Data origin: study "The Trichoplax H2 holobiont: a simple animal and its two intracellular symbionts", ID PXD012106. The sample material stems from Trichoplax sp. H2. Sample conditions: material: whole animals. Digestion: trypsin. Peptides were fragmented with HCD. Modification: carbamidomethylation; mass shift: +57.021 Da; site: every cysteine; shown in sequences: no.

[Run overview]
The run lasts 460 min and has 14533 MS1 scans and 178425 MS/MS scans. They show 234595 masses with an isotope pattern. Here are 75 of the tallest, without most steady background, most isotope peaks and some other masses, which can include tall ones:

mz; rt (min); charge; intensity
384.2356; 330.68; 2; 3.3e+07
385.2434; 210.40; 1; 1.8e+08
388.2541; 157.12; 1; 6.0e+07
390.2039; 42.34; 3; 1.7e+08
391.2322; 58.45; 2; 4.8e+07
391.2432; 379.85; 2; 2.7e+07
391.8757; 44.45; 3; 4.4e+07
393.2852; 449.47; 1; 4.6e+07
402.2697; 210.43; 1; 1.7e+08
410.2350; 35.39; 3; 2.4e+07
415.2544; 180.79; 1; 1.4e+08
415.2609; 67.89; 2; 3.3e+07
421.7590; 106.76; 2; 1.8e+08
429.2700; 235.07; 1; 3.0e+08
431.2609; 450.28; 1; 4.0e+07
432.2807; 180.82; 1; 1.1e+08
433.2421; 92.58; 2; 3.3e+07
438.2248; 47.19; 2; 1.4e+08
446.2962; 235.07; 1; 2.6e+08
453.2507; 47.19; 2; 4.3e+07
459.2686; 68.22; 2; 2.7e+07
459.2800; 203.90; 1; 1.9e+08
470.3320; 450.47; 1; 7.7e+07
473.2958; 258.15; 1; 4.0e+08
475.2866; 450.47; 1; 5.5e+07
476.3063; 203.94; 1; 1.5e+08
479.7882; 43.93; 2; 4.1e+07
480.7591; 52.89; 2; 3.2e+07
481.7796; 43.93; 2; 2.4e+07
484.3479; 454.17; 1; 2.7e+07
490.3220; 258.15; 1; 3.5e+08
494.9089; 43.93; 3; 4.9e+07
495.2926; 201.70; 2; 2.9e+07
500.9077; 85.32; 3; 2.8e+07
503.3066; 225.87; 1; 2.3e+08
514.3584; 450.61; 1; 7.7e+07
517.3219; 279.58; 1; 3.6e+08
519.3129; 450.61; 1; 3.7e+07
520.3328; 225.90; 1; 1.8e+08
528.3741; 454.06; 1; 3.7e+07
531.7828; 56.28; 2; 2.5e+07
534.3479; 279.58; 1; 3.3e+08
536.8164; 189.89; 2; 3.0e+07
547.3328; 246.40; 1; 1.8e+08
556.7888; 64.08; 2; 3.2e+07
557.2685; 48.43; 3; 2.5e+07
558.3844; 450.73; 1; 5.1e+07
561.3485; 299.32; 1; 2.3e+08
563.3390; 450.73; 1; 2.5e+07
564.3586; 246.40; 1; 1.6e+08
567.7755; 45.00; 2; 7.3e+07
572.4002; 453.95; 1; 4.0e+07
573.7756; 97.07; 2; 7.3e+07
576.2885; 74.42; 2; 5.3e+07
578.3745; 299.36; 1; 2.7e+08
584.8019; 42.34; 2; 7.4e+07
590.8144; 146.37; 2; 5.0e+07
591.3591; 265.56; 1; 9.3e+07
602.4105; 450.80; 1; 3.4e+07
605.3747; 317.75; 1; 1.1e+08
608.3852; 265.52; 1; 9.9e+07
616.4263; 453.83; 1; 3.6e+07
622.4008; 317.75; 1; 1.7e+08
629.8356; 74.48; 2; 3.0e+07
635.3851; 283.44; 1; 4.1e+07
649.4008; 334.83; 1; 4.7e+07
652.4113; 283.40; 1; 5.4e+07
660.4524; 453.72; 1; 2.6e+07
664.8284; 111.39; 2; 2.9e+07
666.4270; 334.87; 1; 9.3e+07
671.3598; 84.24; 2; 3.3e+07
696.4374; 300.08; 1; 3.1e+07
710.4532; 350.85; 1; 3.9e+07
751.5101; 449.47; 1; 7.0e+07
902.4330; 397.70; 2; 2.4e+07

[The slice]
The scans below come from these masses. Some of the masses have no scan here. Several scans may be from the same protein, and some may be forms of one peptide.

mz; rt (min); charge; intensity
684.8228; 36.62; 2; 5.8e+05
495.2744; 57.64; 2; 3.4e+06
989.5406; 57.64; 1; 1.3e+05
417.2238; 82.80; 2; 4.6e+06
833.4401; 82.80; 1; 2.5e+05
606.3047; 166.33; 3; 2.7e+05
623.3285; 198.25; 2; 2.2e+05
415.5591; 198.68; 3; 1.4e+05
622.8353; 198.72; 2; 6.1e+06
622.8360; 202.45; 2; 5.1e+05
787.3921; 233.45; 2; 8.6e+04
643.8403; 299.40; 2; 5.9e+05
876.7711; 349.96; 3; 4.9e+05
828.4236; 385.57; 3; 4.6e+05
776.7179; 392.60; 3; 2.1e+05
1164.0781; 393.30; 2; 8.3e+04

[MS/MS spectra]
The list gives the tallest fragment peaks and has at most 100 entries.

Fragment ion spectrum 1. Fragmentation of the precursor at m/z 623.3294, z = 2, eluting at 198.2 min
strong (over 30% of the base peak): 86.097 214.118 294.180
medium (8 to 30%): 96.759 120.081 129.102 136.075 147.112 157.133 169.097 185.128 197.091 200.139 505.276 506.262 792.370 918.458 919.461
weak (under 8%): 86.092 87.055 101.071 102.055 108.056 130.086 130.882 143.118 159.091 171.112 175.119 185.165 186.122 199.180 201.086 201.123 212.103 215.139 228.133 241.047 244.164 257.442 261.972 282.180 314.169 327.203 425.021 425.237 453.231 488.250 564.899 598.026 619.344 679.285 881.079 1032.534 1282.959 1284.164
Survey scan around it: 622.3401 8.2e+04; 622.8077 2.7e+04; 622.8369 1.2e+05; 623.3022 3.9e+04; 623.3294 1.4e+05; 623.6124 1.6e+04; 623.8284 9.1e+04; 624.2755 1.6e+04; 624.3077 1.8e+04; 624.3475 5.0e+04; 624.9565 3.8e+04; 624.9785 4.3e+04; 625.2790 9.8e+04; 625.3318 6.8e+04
Shortlist:
1. VNLGDQLPN(+0.98)FK (95%)
From: Thioredoxin domain-containing protein (TRIADDRAFT_49888, B3RP43, Trichoplax adhaerens)
Fragment annotation: [(86.097, "imm. L/I"), (214.118, "b_2+"), (294.180, "y_2+"), (506.262, "y_4+"), (129.102, "y_1-H2O+"), (200.139, "NL-CO internal"), (197.091, "b_2-NH3+"), (147.112, "y_1+"), (120.081, "imm. F"), (488.250, "y_4-H2O+"), (130.086, "y_1-NH3+"), (1032.534, "y_9+"), (186.122, "a_2+"), (143.118, "LG-CO internal"), (171.112, "LG internal"), (327.203, "b_3+"), (87.055, "imm. N"), (619.344, "y_5+"), (228.133, "NL internal"), (101.071, "imm. Q")]

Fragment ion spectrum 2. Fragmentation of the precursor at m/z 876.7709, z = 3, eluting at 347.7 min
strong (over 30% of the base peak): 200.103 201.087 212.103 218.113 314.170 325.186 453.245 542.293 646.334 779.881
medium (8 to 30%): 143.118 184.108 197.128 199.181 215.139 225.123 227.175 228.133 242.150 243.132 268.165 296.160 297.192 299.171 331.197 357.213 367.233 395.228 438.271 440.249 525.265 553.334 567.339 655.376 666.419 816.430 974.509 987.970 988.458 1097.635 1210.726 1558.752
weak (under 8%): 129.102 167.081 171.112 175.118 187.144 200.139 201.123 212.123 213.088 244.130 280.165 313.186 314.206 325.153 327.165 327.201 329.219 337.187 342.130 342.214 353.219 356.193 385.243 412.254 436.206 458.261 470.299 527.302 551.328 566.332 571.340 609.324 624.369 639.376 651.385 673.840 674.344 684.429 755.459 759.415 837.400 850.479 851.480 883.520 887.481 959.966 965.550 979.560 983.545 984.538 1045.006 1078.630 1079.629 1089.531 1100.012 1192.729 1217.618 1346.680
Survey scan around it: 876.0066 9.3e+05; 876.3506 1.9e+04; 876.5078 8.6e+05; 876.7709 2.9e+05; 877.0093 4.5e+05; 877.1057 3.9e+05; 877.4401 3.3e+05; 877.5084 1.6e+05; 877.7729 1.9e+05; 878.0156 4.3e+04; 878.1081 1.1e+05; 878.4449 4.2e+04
Shortlist:
1. ELAVQLGMLDPDEKDSAGLPLTCR (99%)
From: Thioredoxin domain-containing protein (TRIADDRAFT_49888, B3RP43, Trichoplax adhaerens)
Fragment annotation: [(646.334, "y_5+"), (779.881, "y_14++"), (314.170, "b_3+"), (215.139, "a_2+"), (242.150, "AGL internal"), (1558.752, "y_14+"), (243.132, "b_2+"), (816.430, "y_7+"), (299.171, "AVQ internal"), (296.160, "b_3-H2O+"), (268.165, "GLP internal"), (395.228, "b_4-H2O+"), (974.509, "y_9+"), (987.970, "y_18++"), (225.123, "b_2-H2O+"), (887.481, "y_8+"), (1089.531, "y_10+"), (342.130, "PDE internal"), (609.324, "y_11++"), (1217.618, "y_11+"), (674.344, "y_12++ isotope"), (673.840, "y_12++"), (412.254, "LAVQ internal"), (837.400, "y_15++"), (175.118, "y_1+"), (759.415, "y_6+"), (1346.680, "y_12+"), (1100.012, "y_20-NH3++")]

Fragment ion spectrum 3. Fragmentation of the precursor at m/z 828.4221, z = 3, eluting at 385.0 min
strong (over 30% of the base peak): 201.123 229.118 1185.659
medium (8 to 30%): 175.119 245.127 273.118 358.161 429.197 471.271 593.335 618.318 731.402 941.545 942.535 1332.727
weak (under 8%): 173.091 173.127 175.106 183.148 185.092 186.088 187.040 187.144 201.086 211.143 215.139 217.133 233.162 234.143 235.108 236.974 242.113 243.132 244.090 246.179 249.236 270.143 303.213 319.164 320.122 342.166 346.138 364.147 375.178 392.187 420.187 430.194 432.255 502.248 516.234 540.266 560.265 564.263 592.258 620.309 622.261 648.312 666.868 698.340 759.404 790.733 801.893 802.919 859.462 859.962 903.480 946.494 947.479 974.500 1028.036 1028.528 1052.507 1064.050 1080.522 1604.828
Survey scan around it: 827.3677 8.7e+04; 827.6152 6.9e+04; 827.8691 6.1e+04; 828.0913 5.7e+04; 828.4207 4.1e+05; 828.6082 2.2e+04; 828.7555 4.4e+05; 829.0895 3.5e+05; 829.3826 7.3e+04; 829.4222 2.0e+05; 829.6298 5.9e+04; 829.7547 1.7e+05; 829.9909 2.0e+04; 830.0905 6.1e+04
Shortlist:
1. DIEAYSSLSGQFPFPIIADEKR (99%)
From: Thioredoxin domain-containing protein (TRIADDRAFT_49888, B3RP43, Trichoplax adhaerens)
Fragment annotation: [(201.123, "a_2+"), (1185.659, "y_10+"), (229.118, "b_2+"), (941.545, "y_8+"), (358.161, "b_3+"), (429.197, "b_4+"), (731.402, "y_6+"), (1332.727, "y_11+"), (273.118, "SGQ internal"), (593.335, "y_10++"), (618.318, "y_5+"), (471.271, "y_8++"), (175.119, "y_1+"), (245.127, "FP internal"), (432.255, "y_3+"), (217.133, "FP-CO internal"), (946.494, "y_17++"), (802.919, "y_14++"), (303.213, "y_2+"), (183.148, "PI-CO internal"), (186.088, "GQ internal"), (759.404, "y_13++"), (1604.828, "y_14+"), (420.187, "SGQF internal"), (201.086, "EA internal"), (592.258, "b_5+"), (346.138, "EAY-H2O internal"), (859.962, "y_15++ isotope"), (1028.036, "y_18++"), (666.868, "y_11++"), (211.143, "PI internal"), (859.462, "y_15++"), (564.263, "a_5+"), (173.091, "EA-CO internal"), (243.132, "IE internal"), (235.108, "AY internal"), (364.147, "EAY internal"), (215.139, "IE-CO internal")]

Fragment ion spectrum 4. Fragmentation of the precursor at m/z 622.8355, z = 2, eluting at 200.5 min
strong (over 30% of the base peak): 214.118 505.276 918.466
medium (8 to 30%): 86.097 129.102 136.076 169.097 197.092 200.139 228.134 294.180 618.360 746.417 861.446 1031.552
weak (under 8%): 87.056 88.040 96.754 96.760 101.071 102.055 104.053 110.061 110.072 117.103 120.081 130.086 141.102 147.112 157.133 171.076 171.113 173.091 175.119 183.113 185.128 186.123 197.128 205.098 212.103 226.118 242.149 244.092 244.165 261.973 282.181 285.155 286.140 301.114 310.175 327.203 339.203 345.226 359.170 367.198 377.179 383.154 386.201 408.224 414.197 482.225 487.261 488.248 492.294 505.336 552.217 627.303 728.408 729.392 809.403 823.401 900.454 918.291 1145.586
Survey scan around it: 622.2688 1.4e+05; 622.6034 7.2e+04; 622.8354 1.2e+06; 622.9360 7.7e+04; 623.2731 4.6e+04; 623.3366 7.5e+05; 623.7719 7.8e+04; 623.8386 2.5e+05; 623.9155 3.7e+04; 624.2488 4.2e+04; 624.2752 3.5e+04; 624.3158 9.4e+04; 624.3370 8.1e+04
Against scan 1, this peptide measures about 0.99 Da lighter. The peaks in common include that scan's b_2+, b_3+, y_1+ and y_2+. Shifted by that mass: scan 1's y_4+ to 505.276, y_5+ to 618.360, y_9+ to 1031.552.
Shortlist:
1. VNLGDQLPNFK (99%)
From: Thioredoxin domain-containing protein (TRIADDRAFT_49888, B3RP43, Trichoplax adhaerens)
Fragment annotation: [(214.118, "b_2+"), (505.276, "y_4+"), (918.466, "y_8+"), (86.097, "imm. L/I"), (200.139, "NL-CO internal"), (197.092, "b_2-NH3+"), (294.180, "y_2+"), (1031.552, "y_9+"), (861.446, "y_7+"), (618.360, "y_5+"), (746.417, "y_6+"), (228.134, "NL internal"), (129.102, "y_1-H2O+"), (147.112, "y_1+"), (120.081, "imm. F"), (186.123, "a_2+"), (212.103, "PN internal"), (488.248, "y_4-NH3+"), (359.170, "PNF internal"), (729.392, "y_6-NH3+"), (327.203, "b_3+"), (408.224, "y_3+"), (301.114, "GDQ internal"), (130.086, "y_1-NH3+"), (88.040, "imm. D"), (244.092, "DQ internal"), (414.197, "LGDQ internal"), (101.071, "imm. Q"), (1145.586, "y_10+"), (87.056, "imm. N"), (310.175, "b_3-NH3+"), (339.203, "QLP internal"), (242.149, "QL internal"), (286.140, "LGD internal"), (285.155, "NLG internal"), (171.113, "LG internal"), (367.198, "b_4-NH3+"), (482.225, "b_5-NH3+"), (900.454, "y_8-H2O+"), (627.303, "b_6+")]

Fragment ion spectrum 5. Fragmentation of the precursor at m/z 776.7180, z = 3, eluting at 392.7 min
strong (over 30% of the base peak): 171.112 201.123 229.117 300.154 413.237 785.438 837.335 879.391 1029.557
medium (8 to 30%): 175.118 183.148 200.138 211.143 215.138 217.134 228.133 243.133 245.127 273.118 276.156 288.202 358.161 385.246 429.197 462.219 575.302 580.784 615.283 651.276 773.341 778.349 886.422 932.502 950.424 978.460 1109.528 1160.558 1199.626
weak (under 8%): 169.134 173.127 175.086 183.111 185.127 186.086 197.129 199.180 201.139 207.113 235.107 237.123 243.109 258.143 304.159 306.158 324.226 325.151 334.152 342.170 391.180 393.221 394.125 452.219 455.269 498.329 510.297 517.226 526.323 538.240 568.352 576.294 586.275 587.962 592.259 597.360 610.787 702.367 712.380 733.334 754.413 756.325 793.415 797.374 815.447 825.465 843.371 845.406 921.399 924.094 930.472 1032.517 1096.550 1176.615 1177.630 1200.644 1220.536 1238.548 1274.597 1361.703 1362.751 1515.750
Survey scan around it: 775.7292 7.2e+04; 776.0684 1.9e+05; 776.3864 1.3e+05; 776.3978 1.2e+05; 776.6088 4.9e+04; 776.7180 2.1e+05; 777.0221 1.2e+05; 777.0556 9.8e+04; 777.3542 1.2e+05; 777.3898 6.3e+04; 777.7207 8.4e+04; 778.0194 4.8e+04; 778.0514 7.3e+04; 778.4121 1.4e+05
Shortlist:
1. DIEAYSSLSGQFPFPIIADEK with an M+1 precursor (99%)
From: Thioredoxin domain-containing protein (TRIADDRAFT_49888, B3RP43, Trichoplax adhaerens)
Fragment annotation: [(201.123, "a_2+"), (1029.557, "y_9+"), (785.438, "y_7+"), (300.154, "IAD internal"), (229.117, "b_2+"), (413.237, "IIAD internal"), (358.161, "b_3+"), (429.197, "b_4+"), (462.219, "y_4+"), (575.302, "y_5+"), (932.502, "y_8+"), (273.118, "SGQ internal"), (276.156, "y_2+"), (393.221, "y_7++"), (258.143, "y_2-H2O+"), (391.180, "y_3+"), (1176.615, "y_10+"), (592.259, "b_5+"), (1361.703, "y_12+"), (324.226, "PII internal")]

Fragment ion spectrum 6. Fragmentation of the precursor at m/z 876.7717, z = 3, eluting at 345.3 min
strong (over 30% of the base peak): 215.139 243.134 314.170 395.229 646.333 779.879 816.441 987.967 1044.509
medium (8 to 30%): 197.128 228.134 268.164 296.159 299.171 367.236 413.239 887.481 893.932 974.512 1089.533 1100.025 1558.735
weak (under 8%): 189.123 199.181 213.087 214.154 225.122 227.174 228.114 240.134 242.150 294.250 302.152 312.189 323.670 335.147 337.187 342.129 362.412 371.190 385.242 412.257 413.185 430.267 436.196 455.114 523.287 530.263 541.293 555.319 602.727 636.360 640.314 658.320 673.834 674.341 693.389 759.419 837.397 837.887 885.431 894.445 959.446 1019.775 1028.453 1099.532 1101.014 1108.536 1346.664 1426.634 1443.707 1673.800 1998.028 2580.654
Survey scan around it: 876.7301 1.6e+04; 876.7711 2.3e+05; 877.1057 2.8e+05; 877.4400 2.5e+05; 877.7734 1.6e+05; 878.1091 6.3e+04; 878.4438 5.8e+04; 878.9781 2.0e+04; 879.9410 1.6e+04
The same precursor as scan 2, but 2 min earlier. Shared peaks include scan 2's y_9+, y_10+, y_12+, y_12++, y_14+, y_14++, y_15++ and y_18++.
Shortlist:
1. ELAVQLGMLDPDEKDSAGLPLTCR (99%)
From: Thioredoxin domain-containing protein (TRIADDRAFT_49888, B3RP43, Trichoplax adhaerens)
Fragment annotation: [(779.879, "y_14++"), (646.333, "y_5+"), (314.170, "b_3+"), (987.967, "y_18++"), (215.139, "a_2+"), (243.134, "b_2+"), (1044.509, "y_19++"), (395.229, "b_4-H2O+"), (816.441, "y_7+"), (299.171, "AVQ internal"), (1558.735, "y_14+"), (974.512, "y_9+"), (228.134, "VQ internal"), (1089.533, "y_10+"), (296.159, "b_3-H2O+"), (1100.025, "y_20-NH3++"), (893.932, "y_16++"), (268.164, "GLP internal"), (413.239, "b_4+"), (887.481, "y_8+"), (412.257, "LAVQ internal"), (242.150, "QL internal"), (1673.800, "y_15+"), (302.152, "LGM internal"), (1108.536, "y_20++"), (1346.664, "y_12+"), (959.446, "y_17++"), (541.293, "b_5+"), (674.341, "y_12++ isotope"), (342.129, "PDE internal"), (693.389, "b_7-H2O+"), (225.122, "b_2-H2O+"), (837.397, "y_15++"), (323.670, "y_5++"), (436.196, "y_3+"), (1099.532, "y_20-H2O++"), (523.287, "b_5-H2O+"), (213.087, "DP internal"), (885.431, "y_16-NH3++"), (385.242, "a_4+"), (636.360, "b_6-H2O+"), (312.189, "PLT internal"), (673.834, "y_12++"), (759.419, "y_6+"), (214.154, "QL-CO internal"), (335.147, "y_2+"), (1443.707, "y_13-H2O+")]

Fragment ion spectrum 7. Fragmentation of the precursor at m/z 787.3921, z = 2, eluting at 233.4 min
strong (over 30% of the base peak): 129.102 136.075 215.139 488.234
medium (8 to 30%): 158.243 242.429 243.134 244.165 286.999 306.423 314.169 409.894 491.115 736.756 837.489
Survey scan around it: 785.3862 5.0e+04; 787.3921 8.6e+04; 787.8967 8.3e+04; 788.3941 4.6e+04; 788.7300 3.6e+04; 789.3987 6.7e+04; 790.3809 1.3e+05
Shortlist:
1. ELAVQLGM(+15.99)LDPDEK (60%)
From: Thioredoxin domain-containing protein (TRIADDRAFT_49888, B3RP43, Trichoplax adhaerens), if the peptide is right
Fragment annotation: [(488.234, "y_4+"), (215.139, "a_2+"), (129.102, "y_1-H2O+"), (314.169, "b_3+"), (243.134, "b_2+")]

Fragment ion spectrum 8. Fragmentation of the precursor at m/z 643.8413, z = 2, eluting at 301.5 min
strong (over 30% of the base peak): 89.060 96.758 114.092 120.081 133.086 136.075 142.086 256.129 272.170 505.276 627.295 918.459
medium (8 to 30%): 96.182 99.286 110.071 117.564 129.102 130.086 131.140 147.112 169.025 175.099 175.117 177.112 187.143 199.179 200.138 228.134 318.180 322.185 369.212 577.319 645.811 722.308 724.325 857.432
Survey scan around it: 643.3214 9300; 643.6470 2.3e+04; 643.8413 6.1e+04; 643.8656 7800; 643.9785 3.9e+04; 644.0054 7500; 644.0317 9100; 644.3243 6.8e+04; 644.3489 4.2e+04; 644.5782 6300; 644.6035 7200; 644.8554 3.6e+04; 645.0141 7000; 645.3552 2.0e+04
Against scan 4, this peptide measures about 42.01 Da heavier. Shared peaks include scan 4's y_1+, y_4+ and y_8+. Moved by the same mass: scan 4's b_2+ to 256.129, b_3+ to 369.212.
Shortlist:
1. (+42.01)-VNLGDQLPNFK (99%)
From: Thioredoxin domain-containing protein (TRIADDRAFT_49888, B3RP43, Trichoplax adhaerens)
Fragment annotation: [(120.081, "imm. F"), (256.129, "b_2+"), (505.276, "y_4+"), (918.459, "y_8+"), (114.092, "a_1+"), (142.086, "b_1+"), (129.102, "y_1-H2O+"), (369.212, "b_3+"), (147.112, "y_1+"), (228.134, "a_2+"), (130.086, "y_1-NH3+")]

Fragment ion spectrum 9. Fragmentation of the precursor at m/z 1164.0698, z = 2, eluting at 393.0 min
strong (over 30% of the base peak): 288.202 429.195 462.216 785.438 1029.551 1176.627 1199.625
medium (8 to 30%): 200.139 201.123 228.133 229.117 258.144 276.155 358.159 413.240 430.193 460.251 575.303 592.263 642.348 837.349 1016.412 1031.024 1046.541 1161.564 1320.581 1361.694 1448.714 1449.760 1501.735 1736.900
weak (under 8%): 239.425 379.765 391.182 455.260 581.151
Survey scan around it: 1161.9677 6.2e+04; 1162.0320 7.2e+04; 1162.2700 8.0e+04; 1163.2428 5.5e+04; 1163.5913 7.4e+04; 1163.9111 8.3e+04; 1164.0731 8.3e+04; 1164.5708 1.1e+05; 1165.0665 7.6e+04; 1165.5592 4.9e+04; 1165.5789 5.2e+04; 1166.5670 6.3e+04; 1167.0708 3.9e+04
Against scan 3, the neutral mass is about 156.12 Da lighter. The peaks in common include that scan's b_2+, b_3+, b_4+ and b_5+. Shifted by that mass: that scan's y_8+ to 785.438 (y_7+ here), y_10+ to 1029.551 (y_9+ here), y_11+ to 1176.627 (y_10+ here), y_14+ to 1448.714 (y_13+ here).
Shortlist:
1. DIEAYSSLSGQFPFPIIADEK (90%)
From: Thioredoxin domain-containing protein (TRIADDRAFT_49888, B3RP43, Trichoplax adhaerens)
Fragment annotation: [(1176.627, "y_10+"), (785.438, "y_7+"), (1029.551, "y_9+"), (462.216, "y_4+"), (429.195, "b_4+"), (358.159, "b_3+"), (201.123, "a_2+"), (1448.714, "y_13+"), (592.263, "b_5+"), (575.303, "y_5+"), (413.240, "IIAD internal"), (1361.694, "y_12+"), (258.144, "y_2-H2O+"), (229.117, "b_2+"), (276.155, "y_2+"), (455.260, "PFPI internal"), (391.182, "y_3+")]

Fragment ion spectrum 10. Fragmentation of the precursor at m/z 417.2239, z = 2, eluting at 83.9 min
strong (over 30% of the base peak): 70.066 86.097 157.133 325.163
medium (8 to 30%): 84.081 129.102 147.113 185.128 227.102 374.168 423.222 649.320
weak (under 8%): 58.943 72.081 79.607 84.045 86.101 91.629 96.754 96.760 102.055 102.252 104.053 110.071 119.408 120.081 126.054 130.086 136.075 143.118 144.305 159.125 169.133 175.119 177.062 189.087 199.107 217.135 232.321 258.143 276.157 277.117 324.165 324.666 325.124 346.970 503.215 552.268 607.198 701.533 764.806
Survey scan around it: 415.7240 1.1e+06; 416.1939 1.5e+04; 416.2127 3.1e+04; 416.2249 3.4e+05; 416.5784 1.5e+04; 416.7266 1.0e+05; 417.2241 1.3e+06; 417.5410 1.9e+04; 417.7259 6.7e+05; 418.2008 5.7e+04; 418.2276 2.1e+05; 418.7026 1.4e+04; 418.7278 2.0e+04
Shortlist:
1. LAPEFEK (99%)
From: Thioredoxin domain-containing protein (TRIADDRAFT_49888, B3RP43, Trichoplax adhaerens)
Fragment annotation: [(86.097, "imm. L/I"), (157.133, "a_2+"), (325.163, "y_5++"), (70.066, "imm. P"), (185.128, "b_2+"), (227.102, "PE internal"), (147.113, "y_1+"), (129.102, "y_1-H2O+"), (423.222, "y_3+"), (84.081, "imm. K-NH3"), (374.168, "PEF internal"), (649.320, "y_5+"), (199.107, "PE-CO internal"), (130.086, "y_1-NH3+"), (120.081, "imm. F"), (503.215, "PEFE internal"), (552.268, "y_4+"), (258.143, "y_2-H2O+"), (277.117, "EF internal"), (102.055, "imm. E"), (84.045, "imm. E-H2O"), (276.157, "y_2+")]

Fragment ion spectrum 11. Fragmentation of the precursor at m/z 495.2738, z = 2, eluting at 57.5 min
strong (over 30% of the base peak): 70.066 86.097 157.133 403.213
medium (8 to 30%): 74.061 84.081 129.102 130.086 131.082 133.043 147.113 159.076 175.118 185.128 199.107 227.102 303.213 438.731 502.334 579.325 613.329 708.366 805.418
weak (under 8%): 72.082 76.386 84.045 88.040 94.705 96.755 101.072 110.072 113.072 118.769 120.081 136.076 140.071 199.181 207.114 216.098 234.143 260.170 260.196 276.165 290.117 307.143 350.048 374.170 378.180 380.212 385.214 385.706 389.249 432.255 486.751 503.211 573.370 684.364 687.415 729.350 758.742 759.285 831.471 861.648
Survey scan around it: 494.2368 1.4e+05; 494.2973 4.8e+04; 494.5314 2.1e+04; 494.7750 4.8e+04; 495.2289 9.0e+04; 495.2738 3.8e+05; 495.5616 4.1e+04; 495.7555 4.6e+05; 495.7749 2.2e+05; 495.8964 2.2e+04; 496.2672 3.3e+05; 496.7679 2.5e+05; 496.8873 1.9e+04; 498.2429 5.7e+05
Against scan 10, the neutral mass is about 156.10 Da heavier. Shared peaks include that scan's b_2+. Moved by the same mass: scan 10's y_1+ to 303.213 (y_2+ here), y_2+ to 432.255 (y_3+ here), y_3+ to 579.325 (y_4+ here), y_4+ to 708.366 (y_5+ here), y_5+ to 805.418 (y_6+ here).
Shortlist:
1. LAPEFEKR (99%)
From: Thioredoxin domain-containing protein (TRIADDRAFT_49888, B3RP43, Trichoplax adhaerens)
Fragment annotation: [(403.213, "y_6++"), (70.066, "imm. P"), (86.097, "imm. L/I"), (157.133, "a_2+"), (579.325, "y_4+"), (84.081, "imm. K-NH3"), (227.102, "PE internal"), (805.418, "y_6+"), (199.107, "PE-CO internal"), (303.213, "y_2+"), (708.366, "y_5+"), (185.128, "b_2+"), (175.118, "y_1+"), (438.731, "y_7++"), (84.045, "imm. E-H2O"), (374.170, "PEF internal"), (503.211, "PEFE internal"), (432.255, "y_3+"), (120.081, "imm. F")]

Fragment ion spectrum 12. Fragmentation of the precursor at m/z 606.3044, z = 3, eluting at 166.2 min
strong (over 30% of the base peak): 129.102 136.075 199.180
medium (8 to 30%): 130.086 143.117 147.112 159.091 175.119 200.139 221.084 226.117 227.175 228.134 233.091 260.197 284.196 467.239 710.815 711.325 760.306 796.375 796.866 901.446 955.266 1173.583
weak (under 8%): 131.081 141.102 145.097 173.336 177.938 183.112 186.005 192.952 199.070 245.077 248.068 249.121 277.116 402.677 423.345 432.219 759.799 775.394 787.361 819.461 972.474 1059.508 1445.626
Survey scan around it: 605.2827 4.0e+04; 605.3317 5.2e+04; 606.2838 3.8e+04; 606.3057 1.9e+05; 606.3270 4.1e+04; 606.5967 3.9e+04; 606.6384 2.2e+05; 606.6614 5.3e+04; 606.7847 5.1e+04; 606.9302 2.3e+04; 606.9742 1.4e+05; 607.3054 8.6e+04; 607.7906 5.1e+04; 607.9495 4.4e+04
Shortlist:
1. LIGLSCNSASSHSGWIK (99%)
From: Thioredoxin domain-containing protein (TRIADDRAFT_49888, B3RP43, Trichoplax adhaerens)
Fragment annotation: [(199.180, "a_2+"), (129.102, "y_1-H2O+"), (147.112, "y_1+"), (260.197, "y_2+"), (227.175, "b_2+"), (130.086, "y_1-NH3+"), (284.196, "b_3+"), (901.446, "y_8+"), (710.815, "y_13++"), (1173.583, "y_11+"), (159.091, "imm. W"), (972.474, "y_9+"), (787.361, "y_15-NH3++"), (1059.508, "y_10+"), (248.068, "SC internal")]

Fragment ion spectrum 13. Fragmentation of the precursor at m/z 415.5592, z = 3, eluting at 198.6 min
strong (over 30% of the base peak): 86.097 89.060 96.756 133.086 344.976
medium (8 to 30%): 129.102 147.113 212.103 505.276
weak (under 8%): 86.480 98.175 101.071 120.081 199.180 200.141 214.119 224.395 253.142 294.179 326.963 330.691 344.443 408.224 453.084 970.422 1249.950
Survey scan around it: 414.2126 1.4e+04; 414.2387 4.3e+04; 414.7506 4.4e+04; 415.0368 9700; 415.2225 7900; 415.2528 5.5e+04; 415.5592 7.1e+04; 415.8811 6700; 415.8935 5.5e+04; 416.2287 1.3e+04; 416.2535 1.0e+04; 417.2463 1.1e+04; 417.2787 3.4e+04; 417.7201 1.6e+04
Same neutral mass as scan 4, in a different charge state, but 2 min earlier. Shared peaks include that scan's b_2+, y_1+, y_2+, y_3+ and y_4+.
Shortlist:
1. VNLGDQLPNFK (99%)
From: Thioredoxin domain-containing protein (TRIADDRAFT_49888, B3RP43, Trichoplax adhaerens)
Fragment annotation: [(86.097, "imm. L/I"), (505.276, "y_4+"), (147.113, "y_1+"), (212.103, "PN internal"), (129.102, "y_1-H2O+"), (214.119, "b_2+"), (408.224, "y_3+"), (120.081, "imm. F"), (253.142, "y_4++"), (294.179, "y_2+"), (101.071, "imm. Q")]

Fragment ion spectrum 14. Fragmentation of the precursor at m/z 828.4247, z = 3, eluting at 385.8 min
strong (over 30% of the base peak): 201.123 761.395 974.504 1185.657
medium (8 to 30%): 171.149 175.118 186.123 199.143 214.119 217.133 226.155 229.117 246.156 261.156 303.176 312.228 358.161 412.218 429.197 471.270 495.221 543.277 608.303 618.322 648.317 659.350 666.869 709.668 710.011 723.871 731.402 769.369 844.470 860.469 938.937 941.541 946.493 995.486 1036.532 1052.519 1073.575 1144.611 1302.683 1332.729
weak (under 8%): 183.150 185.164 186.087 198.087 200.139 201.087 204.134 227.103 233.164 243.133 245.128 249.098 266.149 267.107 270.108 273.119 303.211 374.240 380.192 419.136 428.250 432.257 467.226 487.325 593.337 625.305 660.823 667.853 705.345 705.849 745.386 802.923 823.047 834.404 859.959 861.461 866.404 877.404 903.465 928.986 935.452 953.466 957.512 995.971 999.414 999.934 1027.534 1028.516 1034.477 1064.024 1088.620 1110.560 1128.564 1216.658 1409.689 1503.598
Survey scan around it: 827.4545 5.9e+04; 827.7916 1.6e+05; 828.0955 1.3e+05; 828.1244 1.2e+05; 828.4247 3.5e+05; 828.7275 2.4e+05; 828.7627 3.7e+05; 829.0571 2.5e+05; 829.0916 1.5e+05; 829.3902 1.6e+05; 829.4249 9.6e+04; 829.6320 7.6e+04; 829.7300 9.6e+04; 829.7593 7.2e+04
Same precursor as scan 3. The peaks in common include scan 3's y_8+, y_8++, y_10+, y_10++, y_11+, y_11++, y_14++ and y_17++.
Shortlist:
1. DIEAYSSLSGQFPFPIIADEKR (90%)
From: Thioredoxin domain-containing protein (TRIADDRAFT_49888, B3RP43, Trichoplax adhaerens)
Fragment annotation: [(201.123, "a_2+"), (1185.657, "y_10+"), (229.117, "b_2+"), (358.161, "b_3+"), (941.541, "y_8+"), (429.197, "b_4+"), (175.118, "y_1+"), (946.493, "y_17++"), (1332.729, "y_11+"), (666.869, "y_11++"), (731.402, "y_6+"), (618.322, "y_5+"), (471.270, "y_8++"), (303.211, "y_2+"), (432.257, "y_3+"), (593.337, "y_10++"), (802.923, "y_14++"), (273.119, "SGQ internal"), (1088.620, "y_9+")]
Further peaks fit a co-eluting peptide: DIEHIEEGDEPREFWDILGGK, charge 3, m/z 828.73; its peaks: y_2+ 204.134, y_3+ 261.156, y_4+ 374.240, y_5+ 487.325, b_4+ 495.221, b_5+ 608.303

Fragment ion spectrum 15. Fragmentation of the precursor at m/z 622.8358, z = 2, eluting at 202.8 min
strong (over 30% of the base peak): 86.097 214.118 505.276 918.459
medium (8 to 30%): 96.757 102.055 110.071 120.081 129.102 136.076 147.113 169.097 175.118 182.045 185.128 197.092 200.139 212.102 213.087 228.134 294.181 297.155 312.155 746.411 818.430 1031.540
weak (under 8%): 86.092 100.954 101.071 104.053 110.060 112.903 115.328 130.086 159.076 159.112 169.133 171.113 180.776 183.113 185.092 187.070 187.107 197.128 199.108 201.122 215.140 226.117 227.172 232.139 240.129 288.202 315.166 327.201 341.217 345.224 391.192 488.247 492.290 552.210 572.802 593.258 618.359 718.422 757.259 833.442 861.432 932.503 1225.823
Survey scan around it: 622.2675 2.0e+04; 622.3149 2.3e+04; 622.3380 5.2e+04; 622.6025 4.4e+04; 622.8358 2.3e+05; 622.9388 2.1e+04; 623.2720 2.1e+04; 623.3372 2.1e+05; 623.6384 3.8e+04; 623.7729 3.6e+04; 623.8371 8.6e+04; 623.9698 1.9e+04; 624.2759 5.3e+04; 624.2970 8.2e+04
The same precursor as scan 4, but 2 min later. Recurring here: scan 4's y_1+, y_2+, y_4+, y_5+, y_6+, y_7+, y_8+ and y_9+.
Shortlist:
1. VNLGDQLPNFK (99%)
From: Thioredoxin domain-containing protein (TRIADDRAFT_49888, B3RP43, Trichoplax adhaerens)
Fragment annotation: [(214.118, "b_2+"), (86.097, "imm. L/I"), (505.276, "y_4+"), (918.459, "y_8+"), (200.139, "NL-CO internal"), (120.081, "imm. F"), (197.092, "b_2-NH3+"), (294.181, "y_2+"), (129.102, "y_1-H2O+"), (1031.540, "y_9+"), (147.113, "y_1+"), (212.102, "PN internal"), (228.134, "NL internal"), (746.411, "y_6+"), (488.247, "y_4-NH3+"), (130.086, "y_1-NH3+"), (101.071, "imm. Q"), (861.432, "y_7+"), (171.113, "LG internal"), (618.359, "y_5+"), (391.192, "y_3-NH3+"), (327.201, "b_3+")]

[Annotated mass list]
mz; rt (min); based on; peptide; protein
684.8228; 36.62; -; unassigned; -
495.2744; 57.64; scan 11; LAPEFEKR; Thioredoxin domain-containing protein (B3RP43)
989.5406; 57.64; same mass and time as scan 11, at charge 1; LAPEFEKR; Thioredoxin domain-containing protein (B3RP43)
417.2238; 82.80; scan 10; LAPEFEK; Thioredoxin domain-containing protein (B3RP43)
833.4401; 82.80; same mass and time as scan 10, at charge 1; LAPEFEK; Thioredoxin domain-containing protein (B3RP43)
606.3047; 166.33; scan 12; LIGLSCNSASSHSGWIK; Thioredoxin domain-containing protein (B3RP43)
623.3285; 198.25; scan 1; VNLGDQLPN(+0.98)FK; Thioredoxin domain-containing protein (B3RP43)
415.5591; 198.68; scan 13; VNLGDQLPNFK; Thioredoxin domain-containing protein (B3RP43)
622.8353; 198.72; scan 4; VNLGDQLPNFK; Thioredoxin domain-containing protein (B3RP43)
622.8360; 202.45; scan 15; VNLGDQLPNFK; Thioredoxin domain-containing protein (B3RP43)
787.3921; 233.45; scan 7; ELAVQLGM(+15.99)LDPDEK (uncertain); Thioredoxin domain-containing protein (B3RP43), if the peptide is right
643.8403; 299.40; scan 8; (+42.01)-VNLGDQLPNFK; Thioredoxin domain-containing protein (B3RP43)
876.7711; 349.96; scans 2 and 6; ELAVQLGMLDPDEKDSAGLPLTCR; Thioredoxin domain-containing protein (B3RP43)
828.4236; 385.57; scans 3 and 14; DIEAYSSLSGQFPFPIIADEKR; Thioredoxin domain-containing protein (B3RP43)
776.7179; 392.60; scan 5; DIEAYSSLSGQFPFPIIADEK with an M+1 precursor; Thioredoxin domain-containing protein (B3RP43)
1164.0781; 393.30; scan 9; DIEAYSSLSGQFPFPIIADEK; Thioredoxin domain-containing protein (B3RP43)

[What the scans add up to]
- Scans 1, 2, 3, 4, 5, 6, 8, 9, 10, 11, 12, 13, 14 and 15: 7 peptides of Thioredoxin domain-containing protein (TRIADDRAFT_49888, B3RP43, Trichoplax adhaerens). These scans cover residues 2-12, 54-61 and 65-127 of its 219 residues. Scan 7 may belong here too.